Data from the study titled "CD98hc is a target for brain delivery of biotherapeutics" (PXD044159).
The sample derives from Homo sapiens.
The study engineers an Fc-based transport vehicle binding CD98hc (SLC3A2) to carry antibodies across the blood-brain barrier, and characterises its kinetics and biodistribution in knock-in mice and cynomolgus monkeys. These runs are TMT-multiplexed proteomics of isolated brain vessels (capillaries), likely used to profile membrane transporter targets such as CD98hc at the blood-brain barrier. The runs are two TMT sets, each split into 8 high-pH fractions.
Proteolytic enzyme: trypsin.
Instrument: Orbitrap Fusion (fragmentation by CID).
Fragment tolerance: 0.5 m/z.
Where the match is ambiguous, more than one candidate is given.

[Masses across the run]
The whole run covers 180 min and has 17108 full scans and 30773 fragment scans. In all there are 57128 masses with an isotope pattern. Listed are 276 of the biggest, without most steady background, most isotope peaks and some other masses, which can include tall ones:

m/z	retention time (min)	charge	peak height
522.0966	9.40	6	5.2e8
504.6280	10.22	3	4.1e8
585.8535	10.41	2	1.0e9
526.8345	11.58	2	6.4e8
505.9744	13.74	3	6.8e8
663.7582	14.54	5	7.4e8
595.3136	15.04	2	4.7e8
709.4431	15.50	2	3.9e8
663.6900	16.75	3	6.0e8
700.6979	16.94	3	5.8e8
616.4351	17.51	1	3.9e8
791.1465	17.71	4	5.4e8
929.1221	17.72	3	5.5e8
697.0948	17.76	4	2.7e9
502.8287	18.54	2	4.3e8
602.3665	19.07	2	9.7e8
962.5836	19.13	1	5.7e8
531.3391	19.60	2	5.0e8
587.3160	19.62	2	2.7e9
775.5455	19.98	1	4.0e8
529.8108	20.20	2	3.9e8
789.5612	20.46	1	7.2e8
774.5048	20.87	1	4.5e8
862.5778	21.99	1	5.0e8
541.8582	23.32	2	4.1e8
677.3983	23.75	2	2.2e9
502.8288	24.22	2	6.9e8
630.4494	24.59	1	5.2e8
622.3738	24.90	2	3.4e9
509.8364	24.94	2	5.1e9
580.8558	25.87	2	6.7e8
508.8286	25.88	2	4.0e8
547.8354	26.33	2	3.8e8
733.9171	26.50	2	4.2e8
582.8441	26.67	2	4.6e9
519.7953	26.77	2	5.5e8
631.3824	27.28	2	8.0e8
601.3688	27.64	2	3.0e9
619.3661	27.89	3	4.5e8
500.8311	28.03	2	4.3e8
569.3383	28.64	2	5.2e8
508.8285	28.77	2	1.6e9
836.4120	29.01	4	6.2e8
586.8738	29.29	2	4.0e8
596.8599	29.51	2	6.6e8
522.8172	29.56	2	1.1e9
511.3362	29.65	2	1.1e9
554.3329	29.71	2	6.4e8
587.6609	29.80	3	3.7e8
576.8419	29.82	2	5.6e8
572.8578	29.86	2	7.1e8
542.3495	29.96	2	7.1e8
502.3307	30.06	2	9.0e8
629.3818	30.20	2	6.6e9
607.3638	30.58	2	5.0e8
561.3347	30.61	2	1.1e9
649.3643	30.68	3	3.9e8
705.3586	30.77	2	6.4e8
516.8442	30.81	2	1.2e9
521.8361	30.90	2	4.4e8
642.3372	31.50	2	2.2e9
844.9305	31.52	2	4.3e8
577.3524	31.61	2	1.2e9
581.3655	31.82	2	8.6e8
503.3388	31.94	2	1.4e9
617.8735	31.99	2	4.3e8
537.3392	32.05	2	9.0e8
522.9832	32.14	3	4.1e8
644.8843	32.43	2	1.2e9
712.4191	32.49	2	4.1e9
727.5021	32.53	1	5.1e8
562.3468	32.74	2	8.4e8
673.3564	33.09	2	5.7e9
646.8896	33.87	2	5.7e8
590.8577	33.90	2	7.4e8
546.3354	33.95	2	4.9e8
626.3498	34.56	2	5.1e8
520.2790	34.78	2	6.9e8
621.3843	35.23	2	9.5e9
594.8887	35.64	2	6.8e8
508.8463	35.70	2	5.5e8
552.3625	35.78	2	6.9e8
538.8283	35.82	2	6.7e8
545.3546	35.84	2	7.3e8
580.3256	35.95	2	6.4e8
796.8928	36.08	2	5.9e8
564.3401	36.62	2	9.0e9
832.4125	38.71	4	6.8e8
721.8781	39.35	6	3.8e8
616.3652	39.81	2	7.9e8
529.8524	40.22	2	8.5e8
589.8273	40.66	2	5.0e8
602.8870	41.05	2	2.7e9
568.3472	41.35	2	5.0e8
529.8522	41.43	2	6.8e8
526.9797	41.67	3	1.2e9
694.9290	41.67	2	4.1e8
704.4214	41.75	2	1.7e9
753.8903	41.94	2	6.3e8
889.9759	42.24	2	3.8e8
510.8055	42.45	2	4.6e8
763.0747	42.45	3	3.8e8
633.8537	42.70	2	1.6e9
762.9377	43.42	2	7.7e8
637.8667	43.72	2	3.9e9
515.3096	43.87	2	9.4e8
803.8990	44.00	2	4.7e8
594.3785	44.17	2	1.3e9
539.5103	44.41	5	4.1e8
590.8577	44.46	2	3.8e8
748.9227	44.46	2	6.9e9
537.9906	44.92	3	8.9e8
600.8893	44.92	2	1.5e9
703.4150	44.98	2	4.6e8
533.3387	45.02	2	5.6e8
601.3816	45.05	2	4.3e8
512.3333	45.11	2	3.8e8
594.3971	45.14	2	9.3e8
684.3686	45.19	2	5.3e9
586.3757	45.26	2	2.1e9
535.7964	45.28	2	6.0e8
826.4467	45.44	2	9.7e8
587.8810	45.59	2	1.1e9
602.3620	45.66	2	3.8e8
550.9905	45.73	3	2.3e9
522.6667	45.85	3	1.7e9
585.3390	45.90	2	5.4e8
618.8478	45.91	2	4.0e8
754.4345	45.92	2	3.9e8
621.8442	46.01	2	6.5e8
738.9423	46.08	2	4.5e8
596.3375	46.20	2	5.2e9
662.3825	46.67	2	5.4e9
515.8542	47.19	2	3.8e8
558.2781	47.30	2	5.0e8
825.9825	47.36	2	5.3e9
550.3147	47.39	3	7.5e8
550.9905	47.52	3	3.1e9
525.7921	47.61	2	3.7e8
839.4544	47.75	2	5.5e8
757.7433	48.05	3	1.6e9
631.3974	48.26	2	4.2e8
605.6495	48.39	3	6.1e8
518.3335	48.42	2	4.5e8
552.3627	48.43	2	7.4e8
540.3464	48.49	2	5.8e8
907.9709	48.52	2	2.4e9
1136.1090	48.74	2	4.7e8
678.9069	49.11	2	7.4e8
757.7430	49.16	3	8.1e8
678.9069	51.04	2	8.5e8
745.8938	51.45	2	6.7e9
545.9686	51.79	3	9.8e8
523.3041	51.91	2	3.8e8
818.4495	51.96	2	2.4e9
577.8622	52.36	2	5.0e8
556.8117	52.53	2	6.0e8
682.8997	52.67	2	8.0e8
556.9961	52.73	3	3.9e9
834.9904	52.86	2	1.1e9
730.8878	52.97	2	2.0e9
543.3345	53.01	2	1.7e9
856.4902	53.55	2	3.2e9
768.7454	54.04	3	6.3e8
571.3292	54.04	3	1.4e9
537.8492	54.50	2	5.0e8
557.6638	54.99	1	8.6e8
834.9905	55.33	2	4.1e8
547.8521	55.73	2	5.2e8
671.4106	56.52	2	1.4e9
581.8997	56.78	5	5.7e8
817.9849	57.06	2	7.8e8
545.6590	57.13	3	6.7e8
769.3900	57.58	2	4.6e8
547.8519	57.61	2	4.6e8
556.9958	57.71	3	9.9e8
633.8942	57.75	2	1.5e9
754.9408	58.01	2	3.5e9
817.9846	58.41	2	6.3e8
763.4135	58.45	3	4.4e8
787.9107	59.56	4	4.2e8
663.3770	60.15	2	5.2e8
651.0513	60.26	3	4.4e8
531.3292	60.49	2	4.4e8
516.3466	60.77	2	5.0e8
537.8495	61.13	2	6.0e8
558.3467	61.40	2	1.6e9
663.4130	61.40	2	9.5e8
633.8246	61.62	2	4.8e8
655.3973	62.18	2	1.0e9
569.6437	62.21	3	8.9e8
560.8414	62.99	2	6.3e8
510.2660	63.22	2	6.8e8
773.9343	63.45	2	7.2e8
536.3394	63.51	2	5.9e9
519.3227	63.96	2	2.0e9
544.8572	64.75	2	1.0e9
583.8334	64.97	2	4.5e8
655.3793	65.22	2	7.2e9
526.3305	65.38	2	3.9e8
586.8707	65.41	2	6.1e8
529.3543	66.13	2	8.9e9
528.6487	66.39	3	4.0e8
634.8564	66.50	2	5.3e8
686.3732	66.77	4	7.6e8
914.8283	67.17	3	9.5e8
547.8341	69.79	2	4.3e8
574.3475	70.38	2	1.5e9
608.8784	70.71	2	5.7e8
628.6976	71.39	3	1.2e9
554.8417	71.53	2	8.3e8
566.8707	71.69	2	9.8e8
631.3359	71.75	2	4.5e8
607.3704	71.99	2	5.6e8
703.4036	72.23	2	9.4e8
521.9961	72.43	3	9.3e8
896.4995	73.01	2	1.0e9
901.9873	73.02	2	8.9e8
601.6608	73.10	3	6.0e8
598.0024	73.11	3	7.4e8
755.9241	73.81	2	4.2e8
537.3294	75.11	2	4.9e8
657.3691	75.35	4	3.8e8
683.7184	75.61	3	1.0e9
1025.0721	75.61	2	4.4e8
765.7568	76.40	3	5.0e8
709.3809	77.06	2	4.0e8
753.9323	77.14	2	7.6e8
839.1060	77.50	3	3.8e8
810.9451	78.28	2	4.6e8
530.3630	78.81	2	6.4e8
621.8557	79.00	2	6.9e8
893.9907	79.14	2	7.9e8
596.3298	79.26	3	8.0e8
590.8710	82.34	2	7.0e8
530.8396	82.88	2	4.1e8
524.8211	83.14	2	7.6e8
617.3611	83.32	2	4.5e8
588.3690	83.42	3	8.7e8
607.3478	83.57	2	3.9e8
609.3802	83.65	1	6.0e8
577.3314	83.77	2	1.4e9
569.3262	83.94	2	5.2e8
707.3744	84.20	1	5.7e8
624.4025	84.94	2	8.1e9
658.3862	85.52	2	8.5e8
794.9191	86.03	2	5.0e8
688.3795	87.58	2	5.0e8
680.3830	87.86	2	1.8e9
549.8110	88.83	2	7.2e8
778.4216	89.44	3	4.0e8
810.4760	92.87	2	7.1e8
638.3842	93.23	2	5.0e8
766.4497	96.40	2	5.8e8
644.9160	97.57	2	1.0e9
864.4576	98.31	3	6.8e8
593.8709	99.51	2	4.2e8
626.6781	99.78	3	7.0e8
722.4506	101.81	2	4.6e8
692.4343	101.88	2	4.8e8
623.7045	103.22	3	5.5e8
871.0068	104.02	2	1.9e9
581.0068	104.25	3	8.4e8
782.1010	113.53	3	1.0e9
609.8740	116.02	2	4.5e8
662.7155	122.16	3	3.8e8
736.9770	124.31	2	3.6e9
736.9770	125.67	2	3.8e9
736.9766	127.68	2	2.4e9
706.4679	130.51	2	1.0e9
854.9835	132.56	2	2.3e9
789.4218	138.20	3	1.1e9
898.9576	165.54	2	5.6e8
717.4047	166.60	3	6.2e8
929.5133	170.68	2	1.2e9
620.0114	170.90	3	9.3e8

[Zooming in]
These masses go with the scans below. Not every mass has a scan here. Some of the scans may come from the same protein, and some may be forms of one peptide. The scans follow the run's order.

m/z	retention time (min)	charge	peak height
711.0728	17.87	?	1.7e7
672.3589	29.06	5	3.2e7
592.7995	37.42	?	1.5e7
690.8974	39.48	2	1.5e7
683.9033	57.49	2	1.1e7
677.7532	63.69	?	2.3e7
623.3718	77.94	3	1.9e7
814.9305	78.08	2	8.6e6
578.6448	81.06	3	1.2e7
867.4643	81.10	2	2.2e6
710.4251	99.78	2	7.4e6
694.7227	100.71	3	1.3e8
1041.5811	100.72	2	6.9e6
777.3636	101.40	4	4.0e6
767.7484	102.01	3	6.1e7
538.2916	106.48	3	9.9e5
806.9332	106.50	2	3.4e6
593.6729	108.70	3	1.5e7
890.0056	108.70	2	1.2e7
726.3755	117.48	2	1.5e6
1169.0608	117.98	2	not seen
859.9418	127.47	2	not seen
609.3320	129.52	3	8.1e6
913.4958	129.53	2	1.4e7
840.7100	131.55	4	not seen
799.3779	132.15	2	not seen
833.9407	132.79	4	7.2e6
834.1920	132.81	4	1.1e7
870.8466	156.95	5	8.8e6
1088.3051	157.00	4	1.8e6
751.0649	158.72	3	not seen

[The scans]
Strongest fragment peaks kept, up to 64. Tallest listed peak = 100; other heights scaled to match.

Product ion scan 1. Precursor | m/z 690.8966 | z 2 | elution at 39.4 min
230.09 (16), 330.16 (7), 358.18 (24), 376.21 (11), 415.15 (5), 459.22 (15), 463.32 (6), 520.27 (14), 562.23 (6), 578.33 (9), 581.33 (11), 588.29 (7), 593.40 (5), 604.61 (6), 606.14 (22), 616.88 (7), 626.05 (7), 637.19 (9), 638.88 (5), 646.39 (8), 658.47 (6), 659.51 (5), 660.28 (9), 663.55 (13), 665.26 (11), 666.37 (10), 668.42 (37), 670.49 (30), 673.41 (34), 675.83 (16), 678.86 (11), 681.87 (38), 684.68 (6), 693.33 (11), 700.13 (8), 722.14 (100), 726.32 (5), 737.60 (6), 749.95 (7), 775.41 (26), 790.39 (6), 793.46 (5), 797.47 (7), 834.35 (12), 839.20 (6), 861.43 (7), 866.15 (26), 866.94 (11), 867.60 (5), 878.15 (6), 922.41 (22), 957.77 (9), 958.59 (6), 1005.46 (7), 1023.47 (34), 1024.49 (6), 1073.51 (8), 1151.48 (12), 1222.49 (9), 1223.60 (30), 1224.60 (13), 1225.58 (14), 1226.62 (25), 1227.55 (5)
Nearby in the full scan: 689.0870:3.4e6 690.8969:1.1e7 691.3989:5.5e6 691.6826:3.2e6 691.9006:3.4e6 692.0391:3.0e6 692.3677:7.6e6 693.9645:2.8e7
Fragment annotation: 681.87 (prec-H2O^2); 1023.47 (y8); 775.41 (y6); 358.18 (b1); 922.41 (y7); 459.22 (b2); 520.27 (y3); 376.21 (y1); 693.33 (b4); 578.33 (a3); 861.43 (b6); 330.16 (a1); 588.29 (b3-H2O); 1024.49 (y8 iso1); 463.32 (y2); 790.39 (b5)
Candidate sequences:
#1 (+229.16)-QTFSPAGSK(+229.16): 99%

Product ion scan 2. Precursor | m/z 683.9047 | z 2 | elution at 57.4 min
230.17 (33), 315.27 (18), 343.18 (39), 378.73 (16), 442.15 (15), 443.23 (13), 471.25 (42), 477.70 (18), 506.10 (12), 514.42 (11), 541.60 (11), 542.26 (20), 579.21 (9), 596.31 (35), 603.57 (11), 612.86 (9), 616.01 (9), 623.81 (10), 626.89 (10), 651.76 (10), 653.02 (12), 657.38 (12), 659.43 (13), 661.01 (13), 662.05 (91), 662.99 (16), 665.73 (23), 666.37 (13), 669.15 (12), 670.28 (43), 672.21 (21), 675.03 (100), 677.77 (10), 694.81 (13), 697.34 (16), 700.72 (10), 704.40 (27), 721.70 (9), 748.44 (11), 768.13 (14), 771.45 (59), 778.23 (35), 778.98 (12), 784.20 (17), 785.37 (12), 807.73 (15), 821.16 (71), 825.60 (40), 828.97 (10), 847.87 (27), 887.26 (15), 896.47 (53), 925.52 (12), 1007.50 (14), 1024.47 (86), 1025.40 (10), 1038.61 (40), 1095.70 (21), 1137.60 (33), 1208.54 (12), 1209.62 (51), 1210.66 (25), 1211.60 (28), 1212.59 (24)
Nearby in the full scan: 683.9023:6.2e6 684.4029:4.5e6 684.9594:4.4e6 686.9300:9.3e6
Fragment annotation: 675.03 (prec-H2O^2); 1024.47 (y10); 771.45 (b5); 896.47 (y9); 670.28 (b4); 471.25 (b2); 825.60 (y8); 1038.61 (b8); 343.18 (b1); 596.31 (y6); 1095.70 (b9); 542.26 (b3); 315.27 (a1); 697.34 (y7); 442.15 (y4); 1007.50 (y10-NH3); 925.52 (b7); 1025.40 (y10 iso1)
Candidate sequences:
#1 (+229.16)-LQAQTPGLGPR: 99%

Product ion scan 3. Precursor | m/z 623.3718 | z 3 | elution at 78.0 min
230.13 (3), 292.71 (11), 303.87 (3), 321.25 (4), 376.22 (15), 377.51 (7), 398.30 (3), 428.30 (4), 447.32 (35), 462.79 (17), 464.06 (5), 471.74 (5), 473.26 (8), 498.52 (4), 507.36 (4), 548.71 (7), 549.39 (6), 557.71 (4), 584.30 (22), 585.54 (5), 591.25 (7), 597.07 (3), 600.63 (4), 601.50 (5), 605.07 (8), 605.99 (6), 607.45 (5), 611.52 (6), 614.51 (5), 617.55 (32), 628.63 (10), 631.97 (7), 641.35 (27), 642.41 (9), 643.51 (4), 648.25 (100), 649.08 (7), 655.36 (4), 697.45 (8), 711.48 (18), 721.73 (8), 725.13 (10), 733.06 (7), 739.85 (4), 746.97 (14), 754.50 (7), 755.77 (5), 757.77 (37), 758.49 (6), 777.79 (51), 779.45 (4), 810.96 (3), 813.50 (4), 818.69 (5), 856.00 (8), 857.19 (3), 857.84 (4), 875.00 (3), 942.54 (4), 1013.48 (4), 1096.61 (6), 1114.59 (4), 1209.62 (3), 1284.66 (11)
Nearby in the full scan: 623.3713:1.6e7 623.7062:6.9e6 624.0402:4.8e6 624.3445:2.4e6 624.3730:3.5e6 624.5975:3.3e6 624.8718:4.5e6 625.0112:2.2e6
Fragment annotation: 447.32 (y2); 617.55 (prec-H2O^3); 641.35 (y4); 584.30 (y3); 711.48 (b12^2); 462.79 (b7-H2O^2); 376.22 (y1); 746.97 (b13^2); 292.71 (y3^2 or b3^2); 1284.66 (y11 or b11); 642.41 (y4 iso1); 754.50 (y5); 1096.61 (b9-H2O); 607.45 (y10^2); 471.74 (b7^2); 1114.59 (b9); 813.50 (b6); 1013.48 (b8); 507.36 (b8^2); 428.30 (y6^2); 942.54 (b7); 655.36 (b4); 321.25 (y4^2); 1209.62 (b10-H2O)
Candidate sequences:
#1 (+229.16)-QLLAGTEATLGHAK(+229.16): 99%

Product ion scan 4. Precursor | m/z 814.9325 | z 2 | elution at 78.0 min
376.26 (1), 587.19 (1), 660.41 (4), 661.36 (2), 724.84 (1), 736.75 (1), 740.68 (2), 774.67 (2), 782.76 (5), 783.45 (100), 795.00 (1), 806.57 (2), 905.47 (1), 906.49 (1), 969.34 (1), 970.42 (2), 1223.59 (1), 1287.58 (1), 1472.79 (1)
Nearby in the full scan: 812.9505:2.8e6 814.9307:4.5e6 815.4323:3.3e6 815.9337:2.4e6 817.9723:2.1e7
Fragment annotation: 660.41 (y4); 661.36 (y4 iso1); 376.26 (y1); 969.34 (b6)
Candidate sequences:
#1 (+229.16)-LFC(+57.02)M(+15.99)GDVNAK(+229.16): 60%

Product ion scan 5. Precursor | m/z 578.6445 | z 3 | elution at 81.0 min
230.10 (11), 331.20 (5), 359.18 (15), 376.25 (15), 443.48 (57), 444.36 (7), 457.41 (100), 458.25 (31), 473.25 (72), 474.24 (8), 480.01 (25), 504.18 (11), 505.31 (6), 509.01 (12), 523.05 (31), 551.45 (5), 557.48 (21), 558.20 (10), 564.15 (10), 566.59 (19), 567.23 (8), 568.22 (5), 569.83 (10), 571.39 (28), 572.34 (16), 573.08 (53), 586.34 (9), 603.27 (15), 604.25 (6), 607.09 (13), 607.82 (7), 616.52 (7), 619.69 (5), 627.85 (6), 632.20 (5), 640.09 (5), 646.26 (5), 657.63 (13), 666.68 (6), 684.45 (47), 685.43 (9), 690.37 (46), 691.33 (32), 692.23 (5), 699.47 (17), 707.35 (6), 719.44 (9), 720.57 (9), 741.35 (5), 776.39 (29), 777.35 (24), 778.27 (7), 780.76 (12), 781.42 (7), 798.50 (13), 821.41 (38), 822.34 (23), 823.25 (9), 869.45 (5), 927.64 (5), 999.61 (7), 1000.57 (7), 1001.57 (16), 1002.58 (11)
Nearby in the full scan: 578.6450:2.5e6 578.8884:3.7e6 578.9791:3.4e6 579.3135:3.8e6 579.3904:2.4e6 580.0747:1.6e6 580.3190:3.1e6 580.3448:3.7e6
Fragment annotation: 457.41 (b6^2); 690.37 (y6); 821.41 (y7); 523.05 (b7^2); 776.39 (b5); 480.01 (y8^2); 822.34 (y7 iso1); 557.48 (b8-H2O^2); 566.59 (b8^2); 603.27 (y5); 780.76 (b12^2); 504.18 (y4); 586.34 (y5-NH3); 719.44 (b4); 604.25 (y5 iso1); 331.20 (b1); 646.26 (y11^2)
Candidate sequences:
#1 (+229.16)-TLQFGHMSVTVER: 99%

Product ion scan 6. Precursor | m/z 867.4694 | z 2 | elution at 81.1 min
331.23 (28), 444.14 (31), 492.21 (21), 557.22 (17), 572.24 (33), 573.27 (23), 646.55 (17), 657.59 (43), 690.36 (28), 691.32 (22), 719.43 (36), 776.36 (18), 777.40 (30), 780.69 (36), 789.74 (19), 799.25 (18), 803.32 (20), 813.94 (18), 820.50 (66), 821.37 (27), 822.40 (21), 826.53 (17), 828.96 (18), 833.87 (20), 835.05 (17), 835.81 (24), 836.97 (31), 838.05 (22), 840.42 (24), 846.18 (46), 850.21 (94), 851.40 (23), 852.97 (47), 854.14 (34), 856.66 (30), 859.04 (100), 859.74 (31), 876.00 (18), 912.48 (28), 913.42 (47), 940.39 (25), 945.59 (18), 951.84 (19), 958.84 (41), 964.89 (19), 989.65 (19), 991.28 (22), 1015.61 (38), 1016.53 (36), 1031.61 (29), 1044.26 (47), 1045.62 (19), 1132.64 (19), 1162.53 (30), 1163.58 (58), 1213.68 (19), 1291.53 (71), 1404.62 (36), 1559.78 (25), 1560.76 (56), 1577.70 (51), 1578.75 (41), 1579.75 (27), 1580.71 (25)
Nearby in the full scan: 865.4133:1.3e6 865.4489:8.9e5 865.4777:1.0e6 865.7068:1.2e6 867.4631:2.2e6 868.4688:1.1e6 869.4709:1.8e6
Same neutral mass as scan 5, at another charge and at about the same time. The peaks in common include that scan's b1, b4, b5 and y6.
Fragment annotation: 913.42 (b6); 1044.26 (b7); 1015.61 (y9); 719.43 (b4); 572.24 (b3); 444.14 (b2); 1162.53 (y10); 331.23 (b1); 690.36 (y6); 1559.78 (b12); 940.39 (y8-H2O); 803.32 (y7-H2O); 1213.68 (b9-NH3); 776.36 (b5)
Candidate sequences:
#1 (+229.16)-TLQFGHMSVTVER: 90%

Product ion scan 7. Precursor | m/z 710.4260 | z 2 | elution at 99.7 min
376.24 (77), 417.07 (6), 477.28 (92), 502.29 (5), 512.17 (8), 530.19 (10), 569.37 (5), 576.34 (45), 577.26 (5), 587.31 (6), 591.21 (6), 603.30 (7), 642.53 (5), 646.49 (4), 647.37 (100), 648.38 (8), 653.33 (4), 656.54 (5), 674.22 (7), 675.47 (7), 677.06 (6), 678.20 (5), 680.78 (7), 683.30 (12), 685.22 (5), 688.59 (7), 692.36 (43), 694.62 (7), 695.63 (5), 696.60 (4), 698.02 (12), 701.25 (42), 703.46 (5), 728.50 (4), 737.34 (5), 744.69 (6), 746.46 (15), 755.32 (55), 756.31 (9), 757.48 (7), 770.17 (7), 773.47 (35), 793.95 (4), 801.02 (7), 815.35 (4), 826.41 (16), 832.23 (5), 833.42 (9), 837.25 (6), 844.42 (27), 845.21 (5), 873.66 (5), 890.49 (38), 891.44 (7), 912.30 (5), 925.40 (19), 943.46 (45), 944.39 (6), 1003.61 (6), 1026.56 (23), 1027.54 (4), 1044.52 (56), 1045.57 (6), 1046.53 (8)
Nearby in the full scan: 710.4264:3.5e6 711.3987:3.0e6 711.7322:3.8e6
Fragment annotation: 647.37 (y4); 477.28 (y2); 376.24 (y1); 1044.52 (b11); 755.32 (b8-H2O); 943.46 (b10); 576.34 (y3); 701.25 (prec-H2O^2); 890.49 (y7); 773.47 (b8); 844.42 (b9); 1026.56 (b11-H2O); 925.40 (b10-H2O); 826.41 (b9-H2O); 746.46 (y5); 530.19 (b5); 756.31 (b8-H2O iso1); 833.42 (y6); 512.17 (b5-H2O); 648.38 (y4 iso1); 891.44 (y7 iso1); 674.22 (b7); 587.31 (b6); 1045.57 (b11 iso1); 944.39 (b10 iso1); 1003.61 (y8); 417.07 (b4); 577.26 (y3 iso1); 728.50 (y5-H2O); 1027.54 (b11-H2O iso1)
Candidate sequences:
#1 TLMALGSVAVTK(+229.16): 99%

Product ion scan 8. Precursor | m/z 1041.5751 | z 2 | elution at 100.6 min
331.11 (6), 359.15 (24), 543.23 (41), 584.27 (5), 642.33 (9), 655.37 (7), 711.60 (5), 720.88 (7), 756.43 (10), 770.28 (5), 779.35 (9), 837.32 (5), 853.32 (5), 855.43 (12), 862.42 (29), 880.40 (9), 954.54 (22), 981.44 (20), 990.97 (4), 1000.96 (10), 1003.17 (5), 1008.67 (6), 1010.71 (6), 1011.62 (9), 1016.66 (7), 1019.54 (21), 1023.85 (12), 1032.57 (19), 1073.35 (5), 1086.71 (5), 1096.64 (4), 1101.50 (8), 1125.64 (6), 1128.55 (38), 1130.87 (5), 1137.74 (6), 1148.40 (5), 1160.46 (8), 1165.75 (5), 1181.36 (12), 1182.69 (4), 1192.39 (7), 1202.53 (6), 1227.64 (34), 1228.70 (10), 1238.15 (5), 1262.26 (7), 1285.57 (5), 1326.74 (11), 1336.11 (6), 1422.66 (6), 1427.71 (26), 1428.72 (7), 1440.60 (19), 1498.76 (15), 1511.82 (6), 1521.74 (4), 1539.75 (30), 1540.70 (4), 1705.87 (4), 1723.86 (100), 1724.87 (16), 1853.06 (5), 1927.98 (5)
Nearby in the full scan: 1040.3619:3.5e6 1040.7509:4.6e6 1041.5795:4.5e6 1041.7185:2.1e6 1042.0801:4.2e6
Fragment annotation: 1723.86 (y16); 543.23 (y5); 1128.55 (y10); 1227.64 (y11); 1539.75 (b12); 862.42 (y8-H2O or y16^2); 1427.71 (y13); 359.15 (b1); 954.54 (b7); 981.44 (y9); 1440.60 (b11); 1032.57 (prec-H2O^2); 1724.87 (y16 iso1); 1498.76 (y14); 855.43 (b6); 1326.74 (y12); 756.43 (b5); 1228.70 (y11 iso1); 779.35 (y7); 642.33 (y6); 880.40 (y8); 1101.50 (b8); 1428.72 (y13 iso1); 655.37 (b4); 720.88 (b11^2); 1202.53 (b9); 1511.82 (a12); 331.11 (a1); 1422.66 (b11-H2O); 584.27 (b3); 1285.57 (b10-H2O); 837.32 (b6-H2O); 1705.87 (y16-H2O); 1521.74 (b12-H2O); 1540.70 (b12 iso1)
Candidate sequences:
#1 (+229.16)-EPQATVVFTTHVPTLGR: 90%

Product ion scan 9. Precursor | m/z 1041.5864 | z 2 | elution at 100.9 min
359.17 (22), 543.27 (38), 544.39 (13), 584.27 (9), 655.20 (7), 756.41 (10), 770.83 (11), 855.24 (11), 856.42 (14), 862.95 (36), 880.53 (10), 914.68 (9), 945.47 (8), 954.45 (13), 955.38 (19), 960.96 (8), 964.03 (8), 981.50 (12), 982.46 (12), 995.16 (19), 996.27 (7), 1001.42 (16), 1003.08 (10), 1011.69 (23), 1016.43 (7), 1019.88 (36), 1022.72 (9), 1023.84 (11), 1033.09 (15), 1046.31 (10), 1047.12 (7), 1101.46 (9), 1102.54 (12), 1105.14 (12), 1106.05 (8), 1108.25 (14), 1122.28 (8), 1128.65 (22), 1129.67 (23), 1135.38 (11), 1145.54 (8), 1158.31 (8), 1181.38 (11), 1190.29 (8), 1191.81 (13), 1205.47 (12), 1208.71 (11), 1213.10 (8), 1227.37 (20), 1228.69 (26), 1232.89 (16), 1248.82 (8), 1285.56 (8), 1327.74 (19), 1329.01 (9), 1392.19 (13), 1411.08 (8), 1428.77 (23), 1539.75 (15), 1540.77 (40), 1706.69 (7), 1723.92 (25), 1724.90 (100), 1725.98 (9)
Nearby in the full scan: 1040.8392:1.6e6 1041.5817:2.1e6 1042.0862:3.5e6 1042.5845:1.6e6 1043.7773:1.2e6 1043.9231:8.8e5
Same precursor as scan 8 and at about the same time. Shared peaks include scan 8's b7, b8, b12, y5, y8, y9, y10 and y16.
Fragment annotation: 543.27 (y5); 862.95 (y16^2); 1723.92 (y16); 1128.65 (y10); 359.17 (b1); 1539.75 (b12); 544.39 (y5 iso1); 954.45 (b7); 981.50 (y9); 756.41 (b5); 880.53 (y8); 584.27 (b3); 1101.46 (b8); 1285.56 (b10-H2O); 655.20 (b4)
Candidate sequences:
#1 (+229.16)-EPQATVVFTTHVPTLGR: 90%

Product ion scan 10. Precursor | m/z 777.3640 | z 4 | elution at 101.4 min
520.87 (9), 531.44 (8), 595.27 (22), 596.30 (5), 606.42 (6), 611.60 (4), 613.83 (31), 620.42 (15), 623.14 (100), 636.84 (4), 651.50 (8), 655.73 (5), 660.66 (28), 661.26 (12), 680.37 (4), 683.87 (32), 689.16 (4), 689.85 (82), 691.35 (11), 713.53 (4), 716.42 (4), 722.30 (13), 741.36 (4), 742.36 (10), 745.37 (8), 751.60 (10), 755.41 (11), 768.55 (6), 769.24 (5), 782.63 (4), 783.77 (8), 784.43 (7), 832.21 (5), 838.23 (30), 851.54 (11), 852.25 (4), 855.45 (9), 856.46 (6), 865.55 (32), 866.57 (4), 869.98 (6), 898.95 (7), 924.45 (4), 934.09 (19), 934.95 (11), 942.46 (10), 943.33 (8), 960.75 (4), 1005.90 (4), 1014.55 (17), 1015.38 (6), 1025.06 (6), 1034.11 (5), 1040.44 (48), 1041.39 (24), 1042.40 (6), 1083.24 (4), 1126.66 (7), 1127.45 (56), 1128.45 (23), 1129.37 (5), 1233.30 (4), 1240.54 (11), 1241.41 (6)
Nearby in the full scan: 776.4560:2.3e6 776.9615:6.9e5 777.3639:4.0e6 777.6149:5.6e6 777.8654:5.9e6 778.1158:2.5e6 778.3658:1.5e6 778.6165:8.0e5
Fragment annotation: 623.14 (b14^3); 1127.45 (y10); 1040.44 (y9); 865.55 (b13^2); 660.66 (b15^3); 1041.39 (y9 iso1); 1128.45 (y10 iso1); 595.27 (y4 or b3); 934.09 (b14^2); 1014.55 (y18^2); 620.42 (b8^2); 722.30 (b17^3 or y19^3); 1240.54 (y11); 755.41 (b11^2); 691.35 (b10^2); 742.36 (b4); 942.46 (b6); 855.45 (b5); 520.87 (y9^2); 783.77 (b12^2); 898.95 (y16^2); 1241.41 (y11 iso1); 769.24 (y6); 1034.11 (b16^2); 655.73 (b9^2); 924.45 (b6-H2O)
Candidate sequences:
#1 (+229.16)-SYDFISHC(+57.02)AAQGYHISPSSSSLFC(+57.02)R: 99%

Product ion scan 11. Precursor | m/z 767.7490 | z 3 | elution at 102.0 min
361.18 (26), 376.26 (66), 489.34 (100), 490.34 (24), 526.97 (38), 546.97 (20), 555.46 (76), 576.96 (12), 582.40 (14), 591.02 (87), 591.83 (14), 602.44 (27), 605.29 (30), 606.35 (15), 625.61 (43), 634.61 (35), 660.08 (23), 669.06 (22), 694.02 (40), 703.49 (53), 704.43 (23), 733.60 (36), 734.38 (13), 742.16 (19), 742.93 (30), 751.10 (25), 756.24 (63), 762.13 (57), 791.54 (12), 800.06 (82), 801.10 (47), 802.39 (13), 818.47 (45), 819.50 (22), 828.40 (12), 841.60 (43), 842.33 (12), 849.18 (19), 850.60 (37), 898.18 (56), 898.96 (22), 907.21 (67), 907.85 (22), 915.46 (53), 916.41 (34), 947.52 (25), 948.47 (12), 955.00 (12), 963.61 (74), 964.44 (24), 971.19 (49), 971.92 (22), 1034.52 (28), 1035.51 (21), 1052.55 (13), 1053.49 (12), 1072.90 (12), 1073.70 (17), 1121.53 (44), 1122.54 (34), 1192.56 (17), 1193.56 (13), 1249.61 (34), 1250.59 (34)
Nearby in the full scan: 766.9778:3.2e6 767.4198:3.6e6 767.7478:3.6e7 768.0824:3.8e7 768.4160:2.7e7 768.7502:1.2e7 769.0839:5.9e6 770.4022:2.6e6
Fragment annotation: 489.34 (y2); 591.02 (b9^2); 800.06 (b13^2); 555.46 (b8^2); 963.61 (b16^2); 907.21 (b15^2); 376.26 (y1); 703.49 (y4); 915.46 (b6); 971.19 (y16^2); 818.47 (y5); 1121.53 (y8); 625.61 (y10^2); 694.02 (y11^2); 526.97 (b7^2); 850.60 (b14^2); 634.61 (b10^2); 1249.61 (y10); 1122.54 (y8 iso1); 916.41 (b6 iso1); 605.29 (b3); 1034.52 (y7); 602.44 (y3); 361.18 (b1); 947.52 (y6); 751.10 (y12^2); 490.34 (y2 iso1); 704.43 (y4 iso1); 819.50 (y5 iso1); 849.18 (y14^2); 1192.56 (y9); 606.35 (b3 iso1); 1193.56 (y9 iso1); 1052.55 (b7); 948.47 (y6 iso1)
Candidate sequences:
#1 (+229.16)-MPFPVNHGASSEDTLLK(+229.16): 99%

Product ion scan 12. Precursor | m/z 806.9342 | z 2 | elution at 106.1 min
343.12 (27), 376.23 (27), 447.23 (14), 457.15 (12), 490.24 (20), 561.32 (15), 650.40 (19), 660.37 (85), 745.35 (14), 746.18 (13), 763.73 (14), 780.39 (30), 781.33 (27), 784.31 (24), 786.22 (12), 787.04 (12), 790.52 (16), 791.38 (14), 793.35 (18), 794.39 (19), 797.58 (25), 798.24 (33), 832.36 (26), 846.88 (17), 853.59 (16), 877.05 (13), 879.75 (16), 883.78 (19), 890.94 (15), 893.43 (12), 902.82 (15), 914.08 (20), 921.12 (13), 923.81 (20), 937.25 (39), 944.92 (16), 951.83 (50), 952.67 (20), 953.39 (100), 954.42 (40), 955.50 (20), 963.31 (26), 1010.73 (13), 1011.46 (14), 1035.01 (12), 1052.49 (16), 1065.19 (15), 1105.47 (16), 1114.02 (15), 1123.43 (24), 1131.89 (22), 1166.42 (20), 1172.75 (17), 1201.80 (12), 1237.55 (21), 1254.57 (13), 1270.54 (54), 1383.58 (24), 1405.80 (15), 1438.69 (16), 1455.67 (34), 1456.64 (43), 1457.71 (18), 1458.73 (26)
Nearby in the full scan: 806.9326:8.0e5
Fragment annotation: 953.39 (b6); 660.37 (y4); 1270.54 (y9); 954.42 (b6 iso1); 798.24 (prec-H2O^2); 781.33 (b4); 376.23 (y1); 343.12 (b1); 832.36 (y6); 963.31 (y7); 1123.43 (y8); 1237.55 (b9); 1166.42 (b8); 490.24 (b2); 650.40 (b3); 1105.47 (y8-H2O); 1052.49 (b7); 561.32 (y3); 447.23 (y2)
Candidate sequences:
#1 (+229.16)-LFC(+57.02)MGDVNAK(+229.16): 99%

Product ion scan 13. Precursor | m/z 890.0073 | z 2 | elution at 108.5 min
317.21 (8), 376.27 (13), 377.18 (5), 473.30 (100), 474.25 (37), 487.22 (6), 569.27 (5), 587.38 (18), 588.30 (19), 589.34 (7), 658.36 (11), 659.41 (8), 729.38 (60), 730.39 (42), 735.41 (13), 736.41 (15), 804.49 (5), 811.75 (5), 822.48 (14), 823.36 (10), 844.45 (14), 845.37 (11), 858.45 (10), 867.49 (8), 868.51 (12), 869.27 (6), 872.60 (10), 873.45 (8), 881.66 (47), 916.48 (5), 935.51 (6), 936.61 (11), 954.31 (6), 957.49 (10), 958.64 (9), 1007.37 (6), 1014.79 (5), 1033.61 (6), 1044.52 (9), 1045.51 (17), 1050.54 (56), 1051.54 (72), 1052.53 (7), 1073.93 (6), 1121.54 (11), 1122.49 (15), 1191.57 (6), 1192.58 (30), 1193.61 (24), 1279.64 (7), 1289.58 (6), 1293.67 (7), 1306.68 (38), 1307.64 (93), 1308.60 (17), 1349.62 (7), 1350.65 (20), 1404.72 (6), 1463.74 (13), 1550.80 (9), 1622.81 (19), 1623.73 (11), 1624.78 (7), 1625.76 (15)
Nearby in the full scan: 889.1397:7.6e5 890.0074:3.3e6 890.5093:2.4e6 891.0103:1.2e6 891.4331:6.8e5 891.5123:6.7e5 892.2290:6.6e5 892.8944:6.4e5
Fragment annotation: 473.30 (y2); 729.38 (y5); 1050.54 (b8); 1306.68 (b11); 474.25 (y2 iso1); 1192.58 (b10); 1193.61 (b10 iso1); 588.30 (b4); 587.38 (y3); 844.45 (y6); 822.48 (b6); 376.27 (y1); 735.41 (b5); 1121.54 (b9); 658.36 (y4); 957.49 (y7); 1044.52 (y8); 317.21 (b1); 589.34 (b4 iso1); 1349.62 (y11); 1289.58 (b11-NH3); 487.22 (b3); 1191.57 (y9); 1033.61 (b8-NH3); 935.51 (b7); 569.27 (y3-H2O); 804.49 (b6-H2O)
Candidate sequences:
#1 (+229.16)-SLGTFSLDAANPK(+229.16): 99%

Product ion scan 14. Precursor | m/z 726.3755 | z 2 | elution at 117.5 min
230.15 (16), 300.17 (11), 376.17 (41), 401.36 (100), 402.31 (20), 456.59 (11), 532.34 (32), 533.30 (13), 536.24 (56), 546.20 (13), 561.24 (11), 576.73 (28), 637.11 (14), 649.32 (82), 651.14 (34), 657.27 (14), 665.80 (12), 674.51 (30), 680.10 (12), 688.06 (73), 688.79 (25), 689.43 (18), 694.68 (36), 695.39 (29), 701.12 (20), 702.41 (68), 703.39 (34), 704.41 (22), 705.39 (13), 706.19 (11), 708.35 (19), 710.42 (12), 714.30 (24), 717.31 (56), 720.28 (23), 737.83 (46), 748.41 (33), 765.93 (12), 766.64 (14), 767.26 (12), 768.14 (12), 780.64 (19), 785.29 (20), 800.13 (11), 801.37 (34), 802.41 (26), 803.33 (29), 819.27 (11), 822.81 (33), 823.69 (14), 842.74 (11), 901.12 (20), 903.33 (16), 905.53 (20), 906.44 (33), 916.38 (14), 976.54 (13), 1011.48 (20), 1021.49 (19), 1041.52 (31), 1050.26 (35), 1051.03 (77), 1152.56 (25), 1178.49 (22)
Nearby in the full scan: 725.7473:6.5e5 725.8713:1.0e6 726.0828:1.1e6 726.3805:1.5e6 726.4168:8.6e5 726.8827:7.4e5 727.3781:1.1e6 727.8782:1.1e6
Fragment annotation: 649.32 (y3); 717.31 (prec-H2O^2); 536.24 (y2); 376.17 (y1); 748.41 (y4); 906.44 (y6); 803.33 (b7); 576.73 (y8^2); 1152.56 (y8); 785.29 (b7-H2O); 1021.49 (y7); 916.38 (b8); 546.20 (b4); 300.17 (b2)
Candidate sequences:
#1 WLMDGTVLC(+57.02)K(+229.16): 90%

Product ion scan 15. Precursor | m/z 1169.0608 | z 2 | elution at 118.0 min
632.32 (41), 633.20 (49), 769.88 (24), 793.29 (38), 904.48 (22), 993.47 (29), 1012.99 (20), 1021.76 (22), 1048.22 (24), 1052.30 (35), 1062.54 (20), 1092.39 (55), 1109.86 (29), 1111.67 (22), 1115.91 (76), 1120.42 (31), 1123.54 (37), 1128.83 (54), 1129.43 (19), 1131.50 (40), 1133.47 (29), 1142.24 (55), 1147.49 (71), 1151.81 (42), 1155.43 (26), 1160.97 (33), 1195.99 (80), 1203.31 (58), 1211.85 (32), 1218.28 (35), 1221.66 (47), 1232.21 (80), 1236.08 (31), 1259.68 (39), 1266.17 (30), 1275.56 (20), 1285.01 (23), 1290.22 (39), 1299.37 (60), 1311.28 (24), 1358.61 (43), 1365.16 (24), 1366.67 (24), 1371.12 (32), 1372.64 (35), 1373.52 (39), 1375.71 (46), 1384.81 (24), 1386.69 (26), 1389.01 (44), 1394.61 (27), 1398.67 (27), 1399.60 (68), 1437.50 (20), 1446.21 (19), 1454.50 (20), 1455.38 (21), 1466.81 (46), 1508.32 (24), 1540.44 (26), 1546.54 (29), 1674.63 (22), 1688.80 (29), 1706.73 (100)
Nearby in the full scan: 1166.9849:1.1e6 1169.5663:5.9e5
Fragment annotation: none made
Candidate sequences: no confident match

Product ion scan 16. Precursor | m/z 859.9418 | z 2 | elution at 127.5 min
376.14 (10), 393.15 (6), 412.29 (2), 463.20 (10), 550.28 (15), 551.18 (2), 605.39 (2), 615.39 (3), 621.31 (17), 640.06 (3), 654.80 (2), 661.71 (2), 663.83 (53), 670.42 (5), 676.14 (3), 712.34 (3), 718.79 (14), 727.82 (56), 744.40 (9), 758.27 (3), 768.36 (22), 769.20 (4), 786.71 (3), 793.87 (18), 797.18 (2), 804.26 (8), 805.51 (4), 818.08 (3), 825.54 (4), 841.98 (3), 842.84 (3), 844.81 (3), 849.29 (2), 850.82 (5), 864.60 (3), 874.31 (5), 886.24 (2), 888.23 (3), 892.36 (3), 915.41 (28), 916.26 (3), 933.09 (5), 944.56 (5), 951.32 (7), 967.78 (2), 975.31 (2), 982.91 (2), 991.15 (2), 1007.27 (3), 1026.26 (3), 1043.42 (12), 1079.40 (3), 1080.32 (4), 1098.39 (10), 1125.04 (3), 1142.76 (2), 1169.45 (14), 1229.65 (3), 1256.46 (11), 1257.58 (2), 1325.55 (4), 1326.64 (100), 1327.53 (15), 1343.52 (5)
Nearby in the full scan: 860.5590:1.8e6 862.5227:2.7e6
Fragment annotation: 1326.64 (y9); 727.82 (y10^2); 663.83 (y9^2); 915.41 (y6); 768.36 (y5); 621.31 (y4); 550.28 (y3); 1327.53 (y9 iso1); 718.79 (y10-H2O^2); 1169.45 (b9); 1043.42 (y7); 1256.46 (b10); 463.20 (y2); 376.14 (y1); 1098.39 (b8); 804.26 (b6); 951.32 (b7); 393.15 (b3); 850.82 (prec-H2O^2); 1343.52 (b11); 769.20 (y5 iso1); 1080.32 (b8-H2O); 1325.55 (b11-H2O); 1229.65 (y8); 916.26 (y6 iso1); 676.14 (b5); 551.18 (y3 iso1); 1257.58 (b10 iso1)
Candidate sequences:
#1 TYQPWQFFASSK(+229.16): 99%

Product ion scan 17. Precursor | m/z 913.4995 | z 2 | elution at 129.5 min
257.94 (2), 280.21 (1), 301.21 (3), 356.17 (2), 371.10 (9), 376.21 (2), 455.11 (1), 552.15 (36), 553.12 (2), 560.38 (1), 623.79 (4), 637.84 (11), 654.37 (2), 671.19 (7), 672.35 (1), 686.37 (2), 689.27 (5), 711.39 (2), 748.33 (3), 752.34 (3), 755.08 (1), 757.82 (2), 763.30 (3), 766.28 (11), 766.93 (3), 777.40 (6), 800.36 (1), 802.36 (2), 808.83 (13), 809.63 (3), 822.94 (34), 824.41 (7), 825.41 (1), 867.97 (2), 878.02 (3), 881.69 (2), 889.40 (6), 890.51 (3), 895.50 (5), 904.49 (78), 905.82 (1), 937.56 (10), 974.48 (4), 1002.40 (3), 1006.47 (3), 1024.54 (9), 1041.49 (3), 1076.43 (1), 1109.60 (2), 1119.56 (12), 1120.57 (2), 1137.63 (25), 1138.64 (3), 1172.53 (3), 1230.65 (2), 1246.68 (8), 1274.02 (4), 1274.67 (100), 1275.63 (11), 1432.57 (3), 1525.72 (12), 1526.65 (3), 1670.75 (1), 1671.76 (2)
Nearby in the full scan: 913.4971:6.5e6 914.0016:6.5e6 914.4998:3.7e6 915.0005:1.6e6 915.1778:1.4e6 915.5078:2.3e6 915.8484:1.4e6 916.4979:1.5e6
Fragment annotation: 1274.67 (b10); 904.49 (prec-H2O^2); 552.15 (y4); 822.94 (b13^2); 1137.63 (b9); 1525.72 (y13); 1119.56 (b9-H2O); 637.84 (b10^2); 766.28 (b12^2); 1275.63 (b10 iso1); 937.56 (b7); 1024.54 (b8); 1246.68 (a10); 671.19 (y5-H2O); 824.41 (b6); 889.40 (y7); 689.27 (y5); 763.30 (y13^2); 1002.40 (y8); 890.51 (y7 iso1); 1138.64 (b9 iso1); 1006.47 (b8-H2O); 301.21 (b1); 1526.65 (y13 iso1); 1172.53 (y10); 654.37 (b4); 802.36 (y6); 553.12 (y4 iso1); 711.39 (b5); 672.35 (y5-H2O iso1); 825.41 (b6 iso1); 455.11 (y3)
Candidate sequences:
#1 (+229.16)-APQQGLLSLHPC(+57.02)LY: 99%

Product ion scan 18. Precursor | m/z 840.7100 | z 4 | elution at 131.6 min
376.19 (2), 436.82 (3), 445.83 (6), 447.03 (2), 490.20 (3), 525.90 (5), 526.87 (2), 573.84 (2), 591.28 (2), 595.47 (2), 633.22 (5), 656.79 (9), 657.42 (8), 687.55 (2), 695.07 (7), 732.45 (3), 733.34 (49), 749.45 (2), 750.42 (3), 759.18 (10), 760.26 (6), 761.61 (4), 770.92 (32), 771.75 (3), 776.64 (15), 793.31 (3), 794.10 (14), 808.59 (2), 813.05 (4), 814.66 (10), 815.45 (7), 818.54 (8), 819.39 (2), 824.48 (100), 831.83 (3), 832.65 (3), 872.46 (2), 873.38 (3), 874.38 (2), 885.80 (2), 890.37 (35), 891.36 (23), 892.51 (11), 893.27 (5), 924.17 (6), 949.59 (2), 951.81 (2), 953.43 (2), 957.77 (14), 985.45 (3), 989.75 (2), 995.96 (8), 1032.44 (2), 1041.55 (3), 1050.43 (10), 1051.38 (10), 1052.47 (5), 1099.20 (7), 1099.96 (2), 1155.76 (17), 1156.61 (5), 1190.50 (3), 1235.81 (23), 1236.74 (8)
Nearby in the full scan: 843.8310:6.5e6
Fragment annotation: 824.48 (b22^3 or a6); 733.34 (b20^3); 890.37 (y6); 770.92 (b21^3); 1235.81 (b22^2); 891.36 (y6 iso1); 1155.76 (b21^2); 957.77 (b26^3); 1050.43 (y7); 1099.20 (b20^2); 1041.55 (b19^2); 793.31 (y5); 490.20 (y2); 872.46 (y6-H2O); 591.28 (y3); 376.19 (y1)
Candidate sequences:
#1 (+229.16)-Q(+0.98)VASHVGLHSASIPGILALDLC(+57.02)PSDTNK(+229.16): 80%
#2 (+229.16)-QVASHVGLHSASIPGILALDLC(+57.02)PSDTNK(+229.16) via the M+1 peak: 5%
The 1 Da shift has two readings: isotope or deamidation.

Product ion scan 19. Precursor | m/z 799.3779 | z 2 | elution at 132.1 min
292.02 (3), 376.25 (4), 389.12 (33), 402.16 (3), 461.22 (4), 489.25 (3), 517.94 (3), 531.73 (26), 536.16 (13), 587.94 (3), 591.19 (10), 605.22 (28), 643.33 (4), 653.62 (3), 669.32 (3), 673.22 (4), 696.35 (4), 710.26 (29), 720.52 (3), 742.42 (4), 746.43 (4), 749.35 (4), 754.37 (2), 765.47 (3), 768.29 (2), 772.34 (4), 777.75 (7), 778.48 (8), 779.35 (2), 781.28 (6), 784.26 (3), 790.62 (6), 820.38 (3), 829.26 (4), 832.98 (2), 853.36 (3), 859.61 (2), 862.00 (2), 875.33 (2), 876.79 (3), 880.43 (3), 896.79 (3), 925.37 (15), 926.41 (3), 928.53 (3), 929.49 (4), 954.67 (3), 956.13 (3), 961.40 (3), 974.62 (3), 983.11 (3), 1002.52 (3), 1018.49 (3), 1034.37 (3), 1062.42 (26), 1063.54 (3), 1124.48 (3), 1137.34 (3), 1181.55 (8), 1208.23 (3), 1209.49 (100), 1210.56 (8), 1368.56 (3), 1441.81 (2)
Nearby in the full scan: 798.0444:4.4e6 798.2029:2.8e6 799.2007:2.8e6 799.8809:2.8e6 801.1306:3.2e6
Fragment annotation: 1209.49 (b8); 389.12 (y3); 710.26 (b10^2); 605.22 (b8^2 or y10^2); 1062.42 (b7); 531.73 (b7^2); 925.37 (b6); 536.16 (y4); 1181.55 (a8); 1210.56 (b8 iso1); 673.22 (y5); 461.22 (b2); 1063.54 (b7 iso1); 292.02 (y2); 820.38 (y6); 926.41 (b6 iso1)
Candidate sequences:
#1 (+229.16)-C(+57.02)APGYFHFPLC(+57.02): 99%

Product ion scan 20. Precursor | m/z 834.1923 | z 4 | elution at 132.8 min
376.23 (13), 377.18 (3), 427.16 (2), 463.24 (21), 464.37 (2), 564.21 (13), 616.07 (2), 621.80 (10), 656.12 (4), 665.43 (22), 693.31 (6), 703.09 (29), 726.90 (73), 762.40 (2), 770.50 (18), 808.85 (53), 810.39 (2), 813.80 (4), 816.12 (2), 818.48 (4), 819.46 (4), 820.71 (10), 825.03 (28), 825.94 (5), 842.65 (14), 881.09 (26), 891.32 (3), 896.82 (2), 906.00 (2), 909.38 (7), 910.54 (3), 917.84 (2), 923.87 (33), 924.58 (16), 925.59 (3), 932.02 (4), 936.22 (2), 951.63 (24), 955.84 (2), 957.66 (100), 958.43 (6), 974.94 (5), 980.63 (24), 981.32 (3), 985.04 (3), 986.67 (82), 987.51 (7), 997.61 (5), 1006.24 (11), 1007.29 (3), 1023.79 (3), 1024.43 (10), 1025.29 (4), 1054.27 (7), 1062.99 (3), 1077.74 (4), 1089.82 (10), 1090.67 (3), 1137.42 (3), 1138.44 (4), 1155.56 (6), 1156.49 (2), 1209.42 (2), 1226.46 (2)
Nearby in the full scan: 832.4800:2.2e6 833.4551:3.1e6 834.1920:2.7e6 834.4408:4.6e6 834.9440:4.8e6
Fragment annotation: 957.66 (b22^3); 986.67 (b23^3); 726.90 (b16^3); 808.85 (b18^3); 923.87 (b21^3); 703.09 (b15^3); 881.09 (b20^3); 665.43 (b14^3); 463.24 (y2); 770.50 (b17^3); 842.65 (b19^3); 564.21 (y3); 376.23 (y1); 1089.82 (b16^2); 621.80 (b13^3); 1024.43 (y7); 909.38 (y6); 693.31 (y4); 997.61 (b14^2); 1025.29 (y7 iso1); 932.02 (b13^2); 1138.44 (y8-NH3); 910.54 (y6 iso1); 377.18 (y1 iso1); 464.37 (y2 iso1); 1226.46 (y9)
Candidate sequences:
#1 (+229.16)-K(+229.16)DQLEAHIQAAQAMLAMDTDETSK(+229.16) via the M+1 peak: 99%

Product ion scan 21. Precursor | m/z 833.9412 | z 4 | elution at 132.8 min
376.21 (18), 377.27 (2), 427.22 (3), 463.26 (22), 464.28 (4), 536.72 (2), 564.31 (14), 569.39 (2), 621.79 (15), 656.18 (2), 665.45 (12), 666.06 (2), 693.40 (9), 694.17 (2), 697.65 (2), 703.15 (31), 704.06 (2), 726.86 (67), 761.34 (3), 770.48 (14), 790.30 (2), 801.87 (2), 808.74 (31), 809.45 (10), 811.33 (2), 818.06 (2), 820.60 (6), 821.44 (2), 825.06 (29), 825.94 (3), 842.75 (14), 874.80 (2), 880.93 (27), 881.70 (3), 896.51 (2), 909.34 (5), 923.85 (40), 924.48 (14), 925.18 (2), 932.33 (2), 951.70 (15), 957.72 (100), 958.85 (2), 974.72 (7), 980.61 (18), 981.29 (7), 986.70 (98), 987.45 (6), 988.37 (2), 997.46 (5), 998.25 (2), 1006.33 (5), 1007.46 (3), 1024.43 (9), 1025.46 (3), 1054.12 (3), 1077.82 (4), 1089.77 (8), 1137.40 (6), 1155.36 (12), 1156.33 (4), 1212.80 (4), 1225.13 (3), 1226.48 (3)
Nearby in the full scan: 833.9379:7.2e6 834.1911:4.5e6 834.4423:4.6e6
Fragment annotation: 957.72 (b22^3); 986.70 (b23^3); 726.86 (b16^3); 923.85 (b21^3); 808.74 (b18^3); 703.15 (b15^3); 880.93 (b20^3); 463.26 (y2); 376.21 (y1); 621.79 (b13^3); 842.75 (b19^3); 564.31 (y3); 770.48 (b17^3); 665.45 (b14^3); 1155.36 (b17^2 or y8); 693.40 (y4); 1024.43 (y7); 1089.77 (b16^2); 1137.40 (y8-H2O); 909.34 (y6); 997.46 (b14^2); 464.28 (y2 iso1); 1212.80 (b18^2); 1025.46 (y7 iso1); 1226.48 (y9); 1054.12 (b15^2); 790.30 (y5-H2O); 377.27 (y1 iso1)
Candidate sequences:
#1 (+229.16)-K(+229.16)DQLEAHIQAAQAMLAMDTDETSK(+229.16): 99%

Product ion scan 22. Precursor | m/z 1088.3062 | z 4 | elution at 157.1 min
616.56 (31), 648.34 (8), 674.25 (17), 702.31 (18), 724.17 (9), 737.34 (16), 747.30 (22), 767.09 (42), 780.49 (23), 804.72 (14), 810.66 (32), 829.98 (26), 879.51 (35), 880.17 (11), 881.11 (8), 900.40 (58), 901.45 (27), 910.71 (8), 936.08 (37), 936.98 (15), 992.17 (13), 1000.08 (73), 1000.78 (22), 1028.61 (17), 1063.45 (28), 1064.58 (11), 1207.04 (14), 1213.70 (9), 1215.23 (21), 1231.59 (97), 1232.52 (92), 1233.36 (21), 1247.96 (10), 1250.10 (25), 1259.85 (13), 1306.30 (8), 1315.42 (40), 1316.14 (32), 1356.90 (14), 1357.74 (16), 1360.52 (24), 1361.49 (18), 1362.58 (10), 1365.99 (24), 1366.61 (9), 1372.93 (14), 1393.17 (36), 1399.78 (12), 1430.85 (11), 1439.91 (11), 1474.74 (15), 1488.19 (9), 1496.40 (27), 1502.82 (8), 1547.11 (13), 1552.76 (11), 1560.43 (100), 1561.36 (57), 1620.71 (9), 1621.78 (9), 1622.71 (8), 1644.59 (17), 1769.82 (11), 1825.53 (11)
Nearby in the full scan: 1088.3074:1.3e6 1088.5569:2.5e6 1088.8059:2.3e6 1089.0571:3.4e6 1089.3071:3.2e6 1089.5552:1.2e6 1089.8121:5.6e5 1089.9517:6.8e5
Fragment annotation: 1560.43 (b26^2); 1231.59 (y11); 1232.52 (y11 iso1); 1000.08 (b16^2); 900.40 (y8); 1315.42 (b22^2); 936.08 (b15^2); 879.51 (b14^2); 616.56 (y11^2); 1063.45 (y9); 901.45 (y8 iso1); 829.98 (b13^2); 1365.99 (b23^2); 1360.52 (y12); 780.49 (b12^2); 747.30 (b5); 1215.23 (b20^2); 1361.49 (y12 iso1); 702.31 (y6); 1644.59 (b28^2); 1028.61 (b17^2); 674.25 (b10^2); 737.34 (y13^2); 1064.58 (y9 iso1); 1620.71 (y14); 1621.78 (y14 iso1); 1306.30 (b22-H2O^2); 648.34 (b4)
Candidate sequences:
#1 (+229.16)-GDVFVPMESRPDVVLQGNQMSITFLEPAYPTPGHVHR: 99%

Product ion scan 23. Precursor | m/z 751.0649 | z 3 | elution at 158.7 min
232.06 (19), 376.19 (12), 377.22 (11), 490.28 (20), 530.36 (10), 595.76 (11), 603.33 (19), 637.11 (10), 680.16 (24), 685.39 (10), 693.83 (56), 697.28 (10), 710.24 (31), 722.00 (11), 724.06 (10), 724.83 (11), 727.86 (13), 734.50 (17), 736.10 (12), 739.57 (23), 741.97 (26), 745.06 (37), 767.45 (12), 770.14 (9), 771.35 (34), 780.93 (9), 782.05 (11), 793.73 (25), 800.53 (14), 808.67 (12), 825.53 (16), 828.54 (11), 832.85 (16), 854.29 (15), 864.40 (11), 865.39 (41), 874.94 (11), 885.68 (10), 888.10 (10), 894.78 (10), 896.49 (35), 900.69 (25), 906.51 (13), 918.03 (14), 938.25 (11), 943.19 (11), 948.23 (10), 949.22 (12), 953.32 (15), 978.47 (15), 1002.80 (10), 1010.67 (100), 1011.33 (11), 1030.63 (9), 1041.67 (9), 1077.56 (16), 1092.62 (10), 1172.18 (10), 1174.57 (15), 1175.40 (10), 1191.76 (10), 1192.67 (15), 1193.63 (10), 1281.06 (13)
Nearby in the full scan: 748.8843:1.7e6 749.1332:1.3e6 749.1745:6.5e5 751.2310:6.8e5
Fragment annotation: 1010.67 (b15^2); 693.83 (b10^2); 865.39 (y7); 745.06 (prec-H2O^3); 896.49 (b13^2); 490.28 (b2); 232.06 (y2); 603.33 (b3); 1077.56 (b7); 1174.57 (y10 or b8-H2O); 978.47 (b6); 1192.67 (b8); 938.25 (y16^2); 864.40 (b5); 637.11 (y11^2); 530.36 (y9^2); 1193.63 (b8 iso1)
Candidate sequences:
#1 (+229.16)-FILFNNVDGHLYELDGR: 99%

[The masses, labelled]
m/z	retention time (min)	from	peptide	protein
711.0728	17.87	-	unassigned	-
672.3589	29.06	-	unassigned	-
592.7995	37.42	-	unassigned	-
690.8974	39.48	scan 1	(+229.16)-QTFSPAGSK(+229.16)	LAMA5
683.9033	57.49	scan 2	(+229.16)-LQAQTPGLGPR	LAMA5
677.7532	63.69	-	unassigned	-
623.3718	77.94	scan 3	(+229.16)-QLLAGTEATLGHAK(+229.16)	LAMA5
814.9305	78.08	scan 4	(+229.16)-LFC(+57.02)M(+15.99)GDVNAK(+229.16) (uncertain)	KANK3, if the peptide is right
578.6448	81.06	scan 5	(+229.16)-TLQFGHMSVTVER	LAMA5
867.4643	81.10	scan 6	(+229.16)-TLQFGHMSVTVER	LAMA5
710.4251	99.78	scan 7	TLMALGSVAVTK(+229.16)	TAGLN3
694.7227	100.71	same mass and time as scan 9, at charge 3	(+229.16)-EPQATVVFTTHVPTLGR	LAMA5
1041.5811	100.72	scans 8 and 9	(+229.16)-EPQATVVFTTHVPTLGR	LAMA5
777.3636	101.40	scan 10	(+229.16)-SYDFISHC(+57.02)AAQGYHISPSSSSLFC(+57.02)R	LAMA5
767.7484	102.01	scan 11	(+229.16)-MPFPVNHGASSEDTLLK(+229.16)	UCHL1
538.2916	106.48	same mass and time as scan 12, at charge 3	(+229.16)-LFC(+57.02)MGDVNAK(+229.16)	KANK3
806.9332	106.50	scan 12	(+229.16)-LFC(+57.02)MGDVNAK(+229.16)	KANK3
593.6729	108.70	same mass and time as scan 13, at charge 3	(+229.16)-SLGTFSLDAANPK(+229.16)	LAMA5
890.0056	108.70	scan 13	(+229.16)-SLGTFSLDAANPK(+229.16)	LAMA5
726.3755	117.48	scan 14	WLMDGTVLC(+57.02)K(+229.16)	TAGLN3
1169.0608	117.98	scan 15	unassigned	-
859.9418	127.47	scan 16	TYQPWQFFASSK(+229.16)	LAMA5
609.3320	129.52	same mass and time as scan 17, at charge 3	(+229.16)-APQQGLLSLHPC(+57.02)LY	LAMA5
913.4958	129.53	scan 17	(+229.16)-APQQGLLSLHPC(+57.02)LY	LAMA5
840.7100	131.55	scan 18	(+229.16)-Q(+0.98)VASHVGLHSASIPGILALDLC(+57.02)PSDTNK(+229.16) (uncertain)	PRPF19
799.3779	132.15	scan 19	(+229.16)-C(+57.02)APGYFHFPLC(+57.02)	LAMA5
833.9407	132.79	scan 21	(+229.16)-K(+229.16)DQLEAHIQAAQAMLAMDTDETSK(+229.16)	LAMA5
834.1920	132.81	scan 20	(+229.16)-K(+229.16)DQLEAHIQAAQAMLAMDTDETSK(+229.16) via the M+1 peak	LAMA5
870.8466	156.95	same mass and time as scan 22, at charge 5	(+229.16)-GDVFVPMESRPDVVLQGNQMSITFLEPAYPTPGHVHR	LAMA5
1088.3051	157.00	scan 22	(+229.16)-GDVFVPMESRPDVVLQGNQMSITFLEPAYPTPGHVHR	LAMA5
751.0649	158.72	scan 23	(+229.16)-FILFNNVDGHLYELDGR	UCHL1

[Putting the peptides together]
- Scans 1, 2, 3, 5, 6, 8, 9, 10, 13, 16, 17, 19, 20, 21 and 22: 12 peptides of Laminin subunit alpha-5 (LAMA5, O15230). These scans cover residues 181-192, 574-584, 1134-1147, 1282-1298, 1397-1421, 1611-1623, 1723-1759, 2263-2276, 2473-2481, 2604-2627, 2836-2848 and 3296-3306 of its 3695 residues.
- Scans 7 and 14: 2 peptides of Transgelin-3 (TAGLN3, Q9UI15). These scans cover residues 55-64 and 128-139 of its 199 residues.
- Scans 11 and 23: 2 peptides of Ubiquitin carboxyl-terminal hydrolase isozyme L1 (UCHL1, P09936). These scans cover residues 162-195 of its 223 residues.